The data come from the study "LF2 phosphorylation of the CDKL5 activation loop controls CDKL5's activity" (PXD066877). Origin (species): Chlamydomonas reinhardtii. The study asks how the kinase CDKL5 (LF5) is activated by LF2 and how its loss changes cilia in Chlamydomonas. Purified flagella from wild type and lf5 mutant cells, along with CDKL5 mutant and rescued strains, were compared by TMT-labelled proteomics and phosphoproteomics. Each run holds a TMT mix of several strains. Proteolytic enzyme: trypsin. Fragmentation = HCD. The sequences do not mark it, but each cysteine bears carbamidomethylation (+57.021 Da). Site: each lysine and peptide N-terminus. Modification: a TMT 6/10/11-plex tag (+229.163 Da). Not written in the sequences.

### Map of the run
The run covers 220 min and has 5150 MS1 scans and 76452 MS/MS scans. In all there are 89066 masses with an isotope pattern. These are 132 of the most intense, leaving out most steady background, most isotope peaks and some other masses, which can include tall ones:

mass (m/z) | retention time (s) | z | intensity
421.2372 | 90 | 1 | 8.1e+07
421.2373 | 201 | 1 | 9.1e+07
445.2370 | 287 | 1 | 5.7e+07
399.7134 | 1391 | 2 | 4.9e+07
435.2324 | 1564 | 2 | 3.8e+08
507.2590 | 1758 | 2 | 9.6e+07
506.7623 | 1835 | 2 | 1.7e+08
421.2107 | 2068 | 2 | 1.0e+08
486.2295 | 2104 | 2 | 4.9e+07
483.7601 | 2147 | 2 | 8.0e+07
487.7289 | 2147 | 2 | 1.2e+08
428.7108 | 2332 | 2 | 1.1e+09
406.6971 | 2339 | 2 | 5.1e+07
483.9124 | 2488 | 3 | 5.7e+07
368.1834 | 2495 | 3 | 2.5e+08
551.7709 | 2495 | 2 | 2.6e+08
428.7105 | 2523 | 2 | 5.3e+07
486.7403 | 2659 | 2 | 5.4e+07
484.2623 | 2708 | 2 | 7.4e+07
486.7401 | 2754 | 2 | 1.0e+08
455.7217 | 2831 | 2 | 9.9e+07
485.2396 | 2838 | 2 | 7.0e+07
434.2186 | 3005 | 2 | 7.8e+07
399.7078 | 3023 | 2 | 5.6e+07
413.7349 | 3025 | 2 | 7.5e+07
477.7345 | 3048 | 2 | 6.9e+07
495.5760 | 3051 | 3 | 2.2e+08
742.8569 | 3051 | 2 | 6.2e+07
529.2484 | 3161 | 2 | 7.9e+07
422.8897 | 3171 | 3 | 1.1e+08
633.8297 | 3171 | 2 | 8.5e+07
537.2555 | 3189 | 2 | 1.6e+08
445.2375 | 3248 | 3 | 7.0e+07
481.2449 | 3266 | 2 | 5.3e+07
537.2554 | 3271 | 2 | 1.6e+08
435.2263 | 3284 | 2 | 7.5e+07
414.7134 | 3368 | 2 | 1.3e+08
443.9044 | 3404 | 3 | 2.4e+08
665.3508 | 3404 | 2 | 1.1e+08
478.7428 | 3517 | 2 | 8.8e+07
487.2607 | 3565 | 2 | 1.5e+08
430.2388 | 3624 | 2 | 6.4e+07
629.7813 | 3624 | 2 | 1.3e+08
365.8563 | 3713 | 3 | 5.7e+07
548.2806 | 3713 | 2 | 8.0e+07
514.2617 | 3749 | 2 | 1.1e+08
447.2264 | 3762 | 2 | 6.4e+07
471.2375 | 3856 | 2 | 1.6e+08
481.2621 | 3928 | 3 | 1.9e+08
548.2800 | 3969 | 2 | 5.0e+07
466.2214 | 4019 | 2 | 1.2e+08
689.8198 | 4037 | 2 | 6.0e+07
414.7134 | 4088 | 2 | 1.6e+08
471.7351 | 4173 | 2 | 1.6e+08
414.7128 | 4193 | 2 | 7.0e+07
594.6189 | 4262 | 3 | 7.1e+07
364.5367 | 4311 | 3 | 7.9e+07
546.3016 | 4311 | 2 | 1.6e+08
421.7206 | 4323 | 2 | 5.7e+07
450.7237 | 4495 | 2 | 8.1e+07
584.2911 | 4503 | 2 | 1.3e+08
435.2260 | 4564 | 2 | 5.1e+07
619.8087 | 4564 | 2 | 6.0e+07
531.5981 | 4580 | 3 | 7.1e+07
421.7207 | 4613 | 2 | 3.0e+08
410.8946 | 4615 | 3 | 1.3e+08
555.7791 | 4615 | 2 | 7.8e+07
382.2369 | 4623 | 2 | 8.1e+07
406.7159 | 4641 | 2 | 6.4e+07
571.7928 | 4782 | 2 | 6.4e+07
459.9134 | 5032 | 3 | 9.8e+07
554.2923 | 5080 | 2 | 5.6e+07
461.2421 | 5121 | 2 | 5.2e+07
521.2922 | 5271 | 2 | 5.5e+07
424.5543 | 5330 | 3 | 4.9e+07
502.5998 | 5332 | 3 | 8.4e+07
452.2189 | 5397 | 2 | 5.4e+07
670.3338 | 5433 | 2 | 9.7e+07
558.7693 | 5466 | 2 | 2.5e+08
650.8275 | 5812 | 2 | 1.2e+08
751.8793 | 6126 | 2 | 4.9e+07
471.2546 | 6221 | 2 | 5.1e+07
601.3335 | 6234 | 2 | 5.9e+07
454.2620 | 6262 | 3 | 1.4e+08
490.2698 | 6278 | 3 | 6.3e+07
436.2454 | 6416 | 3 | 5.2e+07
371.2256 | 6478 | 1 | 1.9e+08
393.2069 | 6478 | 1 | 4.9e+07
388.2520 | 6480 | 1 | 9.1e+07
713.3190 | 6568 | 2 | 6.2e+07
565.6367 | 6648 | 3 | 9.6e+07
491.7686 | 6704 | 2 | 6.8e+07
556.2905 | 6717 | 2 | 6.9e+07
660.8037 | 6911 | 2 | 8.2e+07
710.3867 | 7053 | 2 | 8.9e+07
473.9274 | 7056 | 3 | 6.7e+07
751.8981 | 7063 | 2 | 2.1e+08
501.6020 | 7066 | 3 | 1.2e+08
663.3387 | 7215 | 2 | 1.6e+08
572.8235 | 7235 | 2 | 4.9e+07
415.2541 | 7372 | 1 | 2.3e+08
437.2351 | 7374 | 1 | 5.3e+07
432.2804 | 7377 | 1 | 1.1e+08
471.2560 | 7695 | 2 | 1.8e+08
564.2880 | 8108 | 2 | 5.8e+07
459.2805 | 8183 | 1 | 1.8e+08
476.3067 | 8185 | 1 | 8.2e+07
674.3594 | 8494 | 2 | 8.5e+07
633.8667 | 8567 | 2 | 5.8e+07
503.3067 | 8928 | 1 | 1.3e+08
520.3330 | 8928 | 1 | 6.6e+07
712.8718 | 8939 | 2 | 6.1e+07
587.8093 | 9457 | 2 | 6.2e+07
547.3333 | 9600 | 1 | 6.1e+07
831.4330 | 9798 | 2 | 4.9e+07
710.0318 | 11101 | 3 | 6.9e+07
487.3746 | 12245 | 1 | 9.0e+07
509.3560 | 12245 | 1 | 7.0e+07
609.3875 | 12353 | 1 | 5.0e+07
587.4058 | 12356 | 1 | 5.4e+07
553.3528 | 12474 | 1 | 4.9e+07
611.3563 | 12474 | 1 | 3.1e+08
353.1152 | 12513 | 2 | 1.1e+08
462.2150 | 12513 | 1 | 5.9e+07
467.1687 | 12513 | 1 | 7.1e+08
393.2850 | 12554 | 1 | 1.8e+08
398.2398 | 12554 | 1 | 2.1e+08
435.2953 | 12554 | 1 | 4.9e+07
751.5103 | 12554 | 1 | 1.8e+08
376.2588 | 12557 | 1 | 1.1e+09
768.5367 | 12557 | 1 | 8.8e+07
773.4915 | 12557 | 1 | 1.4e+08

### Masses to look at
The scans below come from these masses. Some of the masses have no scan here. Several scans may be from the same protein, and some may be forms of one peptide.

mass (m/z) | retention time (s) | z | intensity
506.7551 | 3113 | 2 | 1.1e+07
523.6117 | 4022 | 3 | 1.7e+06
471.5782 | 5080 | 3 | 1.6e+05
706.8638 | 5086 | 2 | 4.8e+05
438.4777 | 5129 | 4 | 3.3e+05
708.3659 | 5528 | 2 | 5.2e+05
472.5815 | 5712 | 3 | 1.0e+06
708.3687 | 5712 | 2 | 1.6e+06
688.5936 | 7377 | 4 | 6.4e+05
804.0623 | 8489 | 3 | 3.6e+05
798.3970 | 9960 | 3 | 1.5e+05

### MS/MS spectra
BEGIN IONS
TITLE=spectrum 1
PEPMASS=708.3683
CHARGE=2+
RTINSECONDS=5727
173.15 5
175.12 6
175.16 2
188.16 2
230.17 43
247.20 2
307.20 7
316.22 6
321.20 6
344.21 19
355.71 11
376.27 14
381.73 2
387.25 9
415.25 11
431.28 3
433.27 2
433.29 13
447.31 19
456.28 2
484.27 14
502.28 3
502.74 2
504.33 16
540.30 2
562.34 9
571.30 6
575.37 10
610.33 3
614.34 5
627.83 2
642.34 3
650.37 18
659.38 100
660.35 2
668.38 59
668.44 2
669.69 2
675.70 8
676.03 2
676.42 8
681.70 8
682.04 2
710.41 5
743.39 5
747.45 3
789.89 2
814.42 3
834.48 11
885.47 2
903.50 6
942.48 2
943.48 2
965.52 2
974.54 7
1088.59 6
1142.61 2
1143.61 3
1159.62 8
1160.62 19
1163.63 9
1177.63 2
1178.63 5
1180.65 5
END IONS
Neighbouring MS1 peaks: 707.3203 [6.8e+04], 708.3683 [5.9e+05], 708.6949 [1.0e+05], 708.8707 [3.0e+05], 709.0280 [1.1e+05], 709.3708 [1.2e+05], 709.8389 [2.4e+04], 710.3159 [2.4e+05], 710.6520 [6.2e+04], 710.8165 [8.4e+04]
Putative peptide: NAS(+79.97)SATAAGK
P(correct): 90%
Next best: NASS(+79.97)ATAAGK - 10%
Same sequence; the site is what is uncertain.
Annotated peaks for the first candidate:
- y(1), 376.27
- y(2), 433.29
- y(3), 504.33
- y(4), 575.37
- y(5), 676.42
- y(6), 747.45
- y(7), 834.48
- b(1), 344.21
- b(2), 415.25
- y(8)-98, 903.50
- y(9)-98, 974.54
- b(3)-98, 484.27
- b(4)-98, 571.30
- b(5)-98, 642.34
- b(6)-98, 743.39
- b(7)-98, 814.42
- b(9)-98, 942.48
- a(1), 316.22
- a(2), 387.25
- prec-98(2+), 659.38
- cleaved tag, 230.17
- b(9)-98 isotope, 943.48

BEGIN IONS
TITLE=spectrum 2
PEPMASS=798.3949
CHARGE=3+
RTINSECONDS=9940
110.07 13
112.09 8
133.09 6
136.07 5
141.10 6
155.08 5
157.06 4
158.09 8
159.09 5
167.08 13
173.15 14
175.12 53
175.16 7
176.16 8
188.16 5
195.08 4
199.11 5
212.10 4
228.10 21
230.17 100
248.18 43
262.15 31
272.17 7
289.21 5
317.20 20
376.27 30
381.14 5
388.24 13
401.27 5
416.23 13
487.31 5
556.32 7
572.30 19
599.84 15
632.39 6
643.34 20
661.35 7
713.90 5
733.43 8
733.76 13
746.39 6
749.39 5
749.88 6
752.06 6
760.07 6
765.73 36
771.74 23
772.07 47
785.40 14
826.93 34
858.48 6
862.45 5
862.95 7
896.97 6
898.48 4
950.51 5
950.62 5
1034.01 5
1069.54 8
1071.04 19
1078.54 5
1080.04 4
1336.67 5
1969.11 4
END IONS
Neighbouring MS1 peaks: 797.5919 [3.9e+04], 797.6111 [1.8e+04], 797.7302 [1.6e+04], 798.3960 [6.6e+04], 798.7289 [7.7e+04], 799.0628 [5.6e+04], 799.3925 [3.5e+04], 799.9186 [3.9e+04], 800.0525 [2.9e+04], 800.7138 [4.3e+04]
Putative peptide: SWS(+79.97)APPMESPRPEQQK
P(correct): 98%
Next best: n/a
Annotated peaks:
- y(1), 376.27
- y(3), 632.39
- y(5), 858.48
- y(7)(2+), 556.32
- y(8)(2+), 599.84
- y(12)(2+), 826.93
- y(13)(2+), 862.45
- b(1), 317.20
- y(2)-17, 487.31
- y(14)-98(2+), 896.97
- b(3)-98, 572.30
- b(4)-98, 643.34
- a(1), 289.21
- prec-98(3+), 765.73
- imm(R-17), 112.09
- imm(W), 159.09
- cleaved tag, 230.17
- y(13)(2+) isotope, 862.95

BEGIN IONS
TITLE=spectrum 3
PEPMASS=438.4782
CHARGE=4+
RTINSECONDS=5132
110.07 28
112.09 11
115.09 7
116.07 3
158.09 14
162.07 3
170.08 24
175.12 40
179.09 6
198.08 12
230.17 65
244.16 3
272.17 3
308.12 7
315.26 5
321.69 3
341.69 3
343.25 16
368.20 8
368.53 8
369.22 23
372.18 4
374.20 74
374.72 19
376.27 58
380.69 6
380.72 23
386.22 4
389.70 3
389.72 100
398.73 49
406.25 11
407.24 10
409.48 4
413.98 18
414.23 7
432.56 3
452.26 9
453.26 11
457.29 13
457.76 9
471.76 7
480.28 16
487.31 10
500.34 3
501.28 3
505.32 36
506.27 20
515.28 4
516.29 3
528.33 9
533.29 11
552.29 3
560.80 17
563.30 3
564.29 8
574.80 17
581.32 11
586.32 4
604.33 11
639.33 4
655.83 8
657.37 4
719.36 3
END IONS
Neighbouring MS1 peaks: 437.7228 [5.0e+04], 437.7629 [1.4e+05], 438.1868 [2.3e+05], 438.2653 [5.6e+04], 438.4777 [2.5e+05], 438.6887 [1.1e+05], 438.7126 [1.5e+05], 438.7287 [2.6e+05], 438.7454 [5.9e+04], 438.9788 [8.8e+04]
Putative peptide: LNAERES(+79.97)HEK
P(correct): 99%
Next best: n/a
Annotated peaks:
- y(1), 376.27
- y(2), 505.32
- y(3)(2+), 321.69
- b(1), 343.25
- b(2), 457.29
- b(3), 528.33
- b(4), 657.37
- b(5)(2+), 407.24
- b(6)(2+), 471.76
- y(2)-18, 487.31
- y(2)-18(2+), 244.16
- y(7)-98(2+), 563.30
- y(9)-98(2+), 655.83
- b(5)-17(2+), 398.73
- b(7)-98(2+), 506.27
- b(8)-98(2+), 574.80
- b(9)-98(2+), 639.33
- a(1), 315.26
- a(3), 500.34
- prec-98(4+), 413.98
- imm(H), 110.07
- imm(R-17), 112.09
- cleaved tag, 230.17
- prec-98(4+) isotope, 414.23

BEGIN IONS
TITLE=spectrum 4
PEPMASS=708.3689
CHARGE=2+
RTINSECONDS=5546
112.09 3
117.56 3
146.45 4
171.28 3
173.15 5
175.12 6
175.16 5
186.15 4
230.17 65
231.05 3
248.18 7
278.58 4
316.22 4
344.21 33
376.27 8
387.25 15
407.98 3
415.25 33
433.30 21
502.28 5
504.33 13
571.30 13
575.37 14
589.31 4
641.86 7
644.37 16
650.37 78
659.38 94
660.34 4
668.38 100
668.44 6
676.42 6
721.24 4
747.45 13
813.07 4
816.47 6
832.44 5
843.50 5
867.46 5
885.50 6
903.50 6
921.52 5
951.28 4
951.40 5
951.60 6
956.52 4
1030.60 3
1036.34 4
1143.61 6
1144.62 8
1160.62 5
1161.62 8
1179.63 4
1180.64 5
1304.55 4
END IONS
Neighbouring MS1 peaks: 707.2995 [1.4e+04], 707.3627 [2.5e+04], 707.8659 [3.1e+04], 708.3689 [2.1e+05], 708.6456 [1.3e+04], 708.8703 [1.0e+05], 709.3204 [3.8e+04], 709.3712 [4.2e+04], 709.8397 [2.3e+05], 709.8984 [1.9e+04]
The same precursor as scan 1, but 3 min earlier. A modification may sit on another residue here, which would move the fragments between the two sites. Shared peaks include that scan's b(1), b(2), y(1), y(2), y(3), y(4), y(5) and y(6).
Putative peptide: NASS(+79.97)ATAAGK
P(correct): 85%
Next best: NASSAT(+79.97)AAGK - 10%
Same sequence; the site is what is uncertain.
Annotated peaks for the first candidate:
- y(1), 376.27
- y(2), 433.30
- y(3), 504.33
- y(4), 575.37
- y(5), 676.42
- y(6), 747.45
- b(1), 344.21
- b(2), 415.25
- b(3), 502.28
- y(7)-98, 816.47
- y(8)-98, 903.50
- b(4)-98, 571.30
- a(1), 316.22
- a(2), 387.25
- prec-98(2+), 659.38
- cleaved tag, 230.17

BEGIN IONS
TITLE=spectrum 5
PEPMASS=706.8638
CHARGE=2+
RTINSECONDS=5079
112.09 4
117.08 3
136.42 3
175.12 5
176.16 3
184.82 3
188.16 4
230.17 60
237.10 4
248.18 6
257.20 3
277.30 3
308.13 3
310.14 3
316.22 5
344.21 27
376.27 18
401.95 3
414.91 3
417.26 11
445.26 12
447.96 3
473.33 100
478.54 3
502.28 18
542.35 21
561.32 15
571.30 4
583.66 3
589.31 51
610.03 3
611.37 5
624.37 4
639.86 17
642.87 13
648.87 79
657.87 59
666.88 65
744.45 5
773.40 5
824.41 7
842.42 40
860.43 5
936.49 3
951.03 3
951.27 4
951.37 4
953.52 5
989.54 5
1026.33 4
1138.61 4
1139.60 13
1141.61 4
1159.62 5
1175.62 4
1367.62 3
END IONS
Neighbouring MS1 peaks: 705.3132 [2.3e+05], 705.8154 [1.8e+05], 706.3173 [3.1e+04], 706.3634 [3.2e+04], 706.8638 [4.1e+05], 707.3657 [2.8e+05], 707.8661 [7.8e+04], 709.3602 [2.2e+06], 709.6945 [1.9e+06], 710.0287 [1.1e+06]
Putative peptide: NTGSPSS(+79.97)PK
P(correct): 99%
Next best: n/a
Annotated peaks:
- y(1), 376.27
- y(2), 473.33
- y(5), 824.41
- b(1), 344.21
- b(2), 445.26
- b(3), 502.28
- b(4), 589.31
- b(6), 773.40
- y(3)-98, 542.35
- b(4)-18, 571.30
- b(7)-98, 842.42
- a(1), 316.22
- a(2), 417.26
- a(4), 561.32
- prec-98(2+), 657.87
- cleaved tag, 230.17

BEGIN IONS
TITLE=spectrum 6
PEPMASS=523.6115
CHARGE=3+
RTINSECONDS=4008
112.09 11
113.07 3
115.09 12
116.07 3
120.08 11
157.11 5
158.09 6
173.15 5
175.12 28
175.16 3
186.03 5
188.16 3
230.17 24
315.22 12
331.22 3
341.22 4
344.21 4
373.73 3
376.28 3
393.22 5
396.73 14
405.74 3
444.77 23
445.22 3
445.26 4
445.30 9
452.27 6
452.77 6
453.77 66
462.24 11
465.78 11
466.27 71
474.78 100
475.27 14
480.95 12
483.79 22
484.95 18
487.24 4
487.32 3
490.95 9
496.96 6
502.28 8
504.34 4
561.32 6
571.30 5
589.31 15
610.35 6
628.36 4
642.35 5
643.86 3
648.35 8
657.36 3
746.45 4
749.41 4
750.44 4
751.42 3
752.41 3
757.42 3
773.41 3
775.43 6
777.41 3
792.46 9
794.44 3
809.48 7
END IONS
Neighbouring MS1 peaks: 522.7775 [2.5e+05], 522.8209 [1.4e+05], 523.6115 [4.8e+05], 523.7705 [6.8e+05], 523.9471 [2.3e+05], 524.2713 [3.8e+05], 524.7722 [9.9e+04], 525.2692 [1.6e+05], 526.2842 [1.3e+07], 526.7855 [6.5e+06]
Relative to scan 5, this peptide measures about 156.10 Da heavier. Shared peaks include scan 5's b(1), b(2), b(3) and b(4).
Putative peptide: NTGSPSS(+79.97)PKR
P(correct): 80%
Next best: NTGSPS(+79.97)SPKR - 5%
Same sequence; the site is what is uncertain.
Annotated peaks for the first candidate:
- y(1), 175.12
- y(3)(2+), 315.22
- b(1), 344.21
- b(2), 445.26
- b(3), 502.28
- b(4), 589.31
- y(1)-18, 157.11
- y(1)-17, 158.09
- b(4)-18, 571.30
- a(4), 561.32
- prec-98(3+), 490.95
- imm(R-17), 112.09
- cleaved tag, 230.17

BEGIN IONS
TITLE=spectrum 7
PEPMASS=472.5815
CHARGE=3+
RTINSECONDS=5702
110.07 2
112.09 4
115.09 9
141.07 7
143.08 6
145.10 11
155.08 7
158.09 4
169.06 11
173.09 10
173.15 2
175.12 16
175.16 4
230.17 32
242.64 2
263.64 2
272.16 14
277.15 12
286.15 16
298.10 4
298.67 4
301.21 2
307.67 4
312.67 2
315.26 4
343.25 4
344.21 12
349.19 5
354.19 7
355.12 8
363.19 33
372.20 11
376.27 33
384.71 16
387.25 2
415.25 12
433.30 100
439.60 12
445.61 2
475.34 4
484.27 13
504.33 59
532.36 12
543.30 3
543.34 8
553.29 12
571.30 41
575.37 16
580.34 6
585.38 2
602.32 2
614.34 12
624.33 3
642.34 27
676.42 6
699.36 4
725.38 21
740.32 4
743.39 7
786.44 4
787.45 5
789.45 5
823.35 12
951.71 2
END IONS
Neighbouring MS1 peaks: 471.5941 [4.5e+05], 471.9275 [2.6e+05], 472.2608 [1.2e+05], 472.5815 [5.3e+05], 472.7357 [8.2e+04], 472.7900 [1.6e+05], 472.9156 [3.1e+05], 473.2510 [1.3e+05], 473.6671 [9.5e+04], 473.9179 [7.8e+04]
The same neutral mass as scan 4, in a different charge state, but 3 min later. A modification may sit on another residue here, which would move the fragments between the two sites. The peaks in common include scan 4's b(1), b(2), y(1), y(2), y(3), y(4) and y(5).
Putative peptide: NAS(+79.97)SATAAGK
P(correct): 95%
Next best: NASS(+79.97)ATAAGK - 5%
Same sequence; the site is what is uncertain.
Annotated peaks for the first candidate:
- y(1), 376.27
- y(2), 433.30
- y(3), 504.33
- y(4), 575.37
- y(5), 676.42
- b(1), 344.21
- b(2), 415.25
- b(5), 740.32
- b(3)-98, 484.27
- b(4)-98, 571.30
- b(5)-98, 642.34
- b(6)-98, 743.39
- b(6)-18, 823.35
- a(2), 387.25
- internal-AA-28, 115.09
- internal-AA, 143.08
- internal-AT-28, 145.10
- internal-AT-18, 155.08
- internal-AT, 173.09
- cleaved tag, 230.17

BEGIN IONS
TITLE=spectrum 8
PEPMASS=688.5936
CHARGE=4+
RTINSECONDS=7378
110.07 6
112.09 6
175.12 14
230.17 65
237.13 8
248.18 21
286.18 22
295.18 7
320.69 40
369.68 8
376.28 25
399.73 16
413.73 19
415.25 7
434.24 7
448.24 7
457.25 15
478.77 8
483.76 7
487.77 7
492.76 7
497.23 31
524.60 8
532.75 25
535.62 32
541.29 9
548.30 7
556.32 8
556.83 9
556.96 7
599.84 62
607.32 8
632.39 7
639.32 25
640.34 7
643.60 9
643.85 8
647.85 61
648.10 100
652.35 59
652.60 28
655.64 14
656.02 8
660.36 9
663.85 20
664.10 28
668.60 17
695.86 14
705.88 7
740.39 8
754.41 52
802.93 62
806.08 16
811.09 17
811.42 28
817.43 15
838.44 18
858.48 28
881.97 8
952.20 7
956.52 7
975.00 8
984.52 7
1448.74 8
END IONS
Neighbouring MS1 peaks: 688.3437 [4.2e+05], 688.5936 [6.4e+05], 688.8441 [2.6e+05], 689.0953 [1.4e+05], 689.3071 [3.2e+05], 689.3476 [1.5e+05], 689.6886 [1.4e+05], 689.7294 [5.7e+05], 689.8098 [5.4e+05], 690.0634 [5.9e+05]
Putative peptide: ANRS(+79.97)WSAPPM(+15.99)ESPRPEQQK via the M+1 peak
P(correct): 99%
Next best: n/a
Annotated peaks:
- y(1), 376.28
- y(3), 632.39
- y(5), 858.48
- y(7)(2+), 556.32
- y(8)(2+), 599.84
- y(11)(3+), 524.60
- y(12)(3+), 556.96
- b(2), 415.25
- b(3)(2+), 286.18
- b(4)(2+), 369.68
- b(4)-98(2+), 320.69
- b(5)-98(2+), 413.73
- b(6)-98(2+), 457.25
- b(6)-18(2+), 497.23
- b(7)-98, 984.52
- b(7)-98(2+), 492.76
- b(7)-18(2+), 532.75
- b(8)-98(2+), 541.29
- prec-98(4+), 663.85
- imm(R-17), 112.09
- cleaved tag, 230.17
- y(7)(2+) isotope, 556.83
- prec-98(4+) isotope, 664.10

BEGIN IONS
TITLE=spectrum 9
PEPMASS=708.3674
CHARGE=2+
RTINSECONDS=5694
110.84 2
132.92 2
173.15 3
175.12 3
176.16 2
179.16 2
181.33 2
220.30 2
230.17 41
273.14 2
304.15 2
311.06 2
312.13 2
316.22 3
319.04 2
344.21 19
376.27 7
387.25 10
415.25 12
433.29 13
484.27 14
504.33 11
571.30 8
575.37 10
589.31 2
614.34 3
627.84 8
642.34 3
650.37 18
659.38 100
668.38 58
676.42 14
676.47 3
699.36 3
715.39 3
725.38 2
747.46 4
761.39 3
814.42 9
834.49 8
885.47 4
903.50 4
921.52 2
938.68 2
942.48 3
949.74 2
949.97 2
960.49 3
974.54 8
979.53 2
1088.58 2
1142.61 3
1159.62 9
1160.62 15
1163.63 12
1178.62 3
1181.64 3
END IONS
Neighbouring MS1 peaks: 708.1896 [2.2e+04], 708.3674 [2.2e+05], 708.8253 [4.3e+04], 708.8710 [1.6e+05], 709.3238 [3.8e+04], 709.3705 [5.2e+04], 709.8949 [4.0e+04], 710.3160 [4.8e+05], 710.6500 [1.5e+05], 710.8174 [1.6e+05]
Same precursor as scan 1. The peaks in common include that scan's b(2), y(1), y(2), y(3), y(4), y(5), y(6) and y(7).
Putative peptide: NAS(+79.97)SATAAGK
P(correct): 99%
Next best: n/a
Annotated peaks:
- y(1), 376.27
- y(2), 433.29
- y(3), 504.33
- y(4), 575.37
- y(5), 676.42
- y(6), 747.46
- y(7), 834.49
- b(1), 344.21
- b(2), 415.25
- y(8)-98, 903.50
- y(9)-98, 974.54
- b(3)-98, 484.27
- b(4)-98, 571.30
- b(5)-98, 642.34
- b(7)-98, 814.42
- b(8)-98, 885.47
- b(9)-98, 942.48
- a(1), 316.22
- a(2), 387.25
- prec-98(2+), 659.38
- prec-18(2+), 699.36
- cleaved tag, 230.17

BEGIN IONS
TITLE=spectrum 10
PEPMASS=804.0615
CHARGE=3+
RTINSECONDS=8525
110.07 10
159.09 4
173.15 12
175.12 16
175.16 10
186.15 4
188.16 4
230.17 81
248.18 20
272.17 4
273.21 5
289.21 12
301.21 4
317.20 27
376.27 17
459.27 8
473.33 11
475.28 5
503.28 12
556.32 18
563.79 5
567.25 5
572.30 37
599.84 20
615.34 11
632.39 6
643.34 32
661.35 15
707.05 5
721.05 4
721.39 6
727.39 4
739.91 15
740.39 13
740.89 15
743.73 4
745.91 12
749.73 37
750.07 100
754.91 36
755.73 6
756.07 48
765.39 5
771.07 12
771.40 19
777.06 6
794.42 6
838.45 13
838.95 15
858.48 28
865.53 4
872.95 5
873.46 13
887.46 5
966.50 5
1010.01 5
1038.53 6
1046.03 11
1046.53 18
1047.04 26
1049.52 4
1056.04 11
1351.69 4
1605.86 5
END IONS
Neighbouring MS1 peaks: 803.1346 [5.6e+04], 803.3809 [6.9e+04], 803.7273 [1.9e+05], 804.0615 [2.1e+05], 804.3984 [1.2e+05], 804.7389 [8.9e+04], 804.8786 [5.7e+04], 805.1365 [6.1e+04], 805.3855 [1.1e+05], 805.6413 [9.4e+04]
Putative peptide: SWS(+79.97)APPM(+15.99)ESPRPEQQK via the M+1 peak
P(correct): 85%
Next best: SWSAPPM(+15.99)ES(+79.97)PRPEQQK via the M+1 peak - 10%
Same sequence; the site is what is uncertain.
Annotated peaks for the first candidate:
- y(1), 376.27
- y(3), 632.39
- y(5), 858.48
- y(7)(2+), 556.32
- y(8)(2+), 599.84
- b(1), 317.20
- b(2), 503.28
- b(3)-98, 572.30
- b(4)-98, 643.34
- b(5)-98, 740.39
- a(1), 289.21
- a(2), 475.28
- prec-98(3+), 771.07
- imm(W), 159.09
- cleaved tag, 230.17
- prec-98(3+) isotope, 771.40

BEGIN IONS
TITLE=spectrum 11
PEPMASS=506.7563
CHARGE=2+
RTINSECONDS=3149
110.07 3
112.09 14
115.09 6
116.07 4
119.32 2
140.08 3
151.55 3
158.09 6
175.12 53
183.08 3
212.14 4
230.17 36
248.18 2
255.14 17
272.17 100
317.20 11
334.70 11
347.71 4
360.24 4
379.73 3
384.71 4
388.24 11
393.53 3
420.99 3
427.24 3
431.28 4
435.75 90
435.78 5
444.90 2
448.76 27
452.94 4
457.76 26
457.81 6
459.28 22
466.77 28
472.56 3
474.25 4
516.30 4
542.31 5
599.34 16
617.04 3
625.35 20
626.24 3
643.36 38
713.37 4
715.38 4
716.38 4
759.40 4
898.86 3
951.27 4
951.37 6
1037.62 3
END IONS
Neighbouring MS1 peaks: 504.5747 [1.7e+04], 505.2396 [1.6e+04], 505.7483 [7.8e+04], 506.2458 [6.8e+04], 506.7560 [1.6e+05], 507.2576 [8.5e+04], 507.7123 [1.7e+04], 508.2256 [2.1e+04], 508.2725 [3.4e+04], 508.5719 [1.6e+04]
Putative peptide: SAATT(+79.97)PR
P(correct): 85%
Next best: SAAT(+79.97)TPR - 10%
Same sequence; the site is what is uncertain.
Annotated peaks for the first candidate:
- y(1), 175.12
- y(2), 272.17
- b(1), 317.20
- b(2), 388.24
- b(3), 459.28
- y(1)-17, 158.09
- y(2)-17, 255.14
- b(4)-18, 542.31
- b(5)-98, 643.36
- a(2), 360.24
- a(3), 431.28
- prec-98(2+), 457.76
- imm(R-17), 112.09
- cleaved tag, 230.17

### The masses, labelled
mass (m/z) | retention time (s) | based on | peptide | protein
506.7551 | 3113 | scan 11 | SAATT(+79.97)PR (site uncertain) | Cyclic nucleotide-binding domain-containing protein (A0A2K3DLJ1)
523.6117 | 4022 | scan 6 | NTGSPSS(+79.97)PKR (site uncertain) | Cyclic nucleotide-binding domain-containing protein (A0A2K3DLJ1)
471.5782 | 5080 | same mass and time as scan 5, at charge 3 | NTGSPSS(+79.97)PK | Cyclic nucleotide-binding domain-containing protein (A0A2K3DLJ1)
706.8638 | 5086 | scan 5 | NTGSPSS(+79.97)PK | Cyclic nucleotide-binding domain-containing protein (A0A2K3DLJ1)
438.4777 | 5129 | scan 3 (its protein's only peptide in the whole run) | LNAERES(+79.97)HEK | DRC3 (rests on one peptide)
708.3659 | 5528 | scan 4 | NASS(+79.97)ATAAGK (site uncertain) | Cyclic nucleotide-binding domain-containing protein (A0A2K3DLJ1)
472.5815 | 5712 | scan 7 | NAS(+79.97)SATAAGK (site uncertain) | Cyclic nucleotide-binding domain-containing protein (A0A2K3DLJ1)
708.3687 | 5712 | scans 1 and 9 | NAS(+79.97)SATAAGK | Cyclic nucleotide-binding domain-containing protein (A0A2K3DLJ1)
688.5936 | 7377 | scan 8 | ANRS(+79.97)WSAPPM(+15.99)ESPRPEQQK via the M+1 peak | Uncharacterized protein (A0A2K3E5B7)
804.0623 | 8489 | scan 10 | SWS(+79.97)APPM(+15.99)ESPRPEQQK via the M+1 peak (site uncertain) | Uncharacterized protein (A0A2K3E5B7)
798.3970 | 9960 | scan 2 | SWS(+79.97)APPMESPRPEQQK | Uncharacterized protein (A0A2K3E5B7)

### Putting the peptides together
- Scans 1, 4, 5, 6, 7, 9 and 11: 4 peptides of Cyclic nucleotide-binding domain-containing protein (CHLRE_07g354650v5, A0A2K3DLJ1). These scans cover residues 2248-2257 and 3458-3474 of its 3624 residues.
- Scans 2, 8 and 10: 2 peptides of Uncharacterized protein (CHLRE_01g009850v5, A0A2K3E5B7). These scans cover residues 55-73 of its 1216 residues.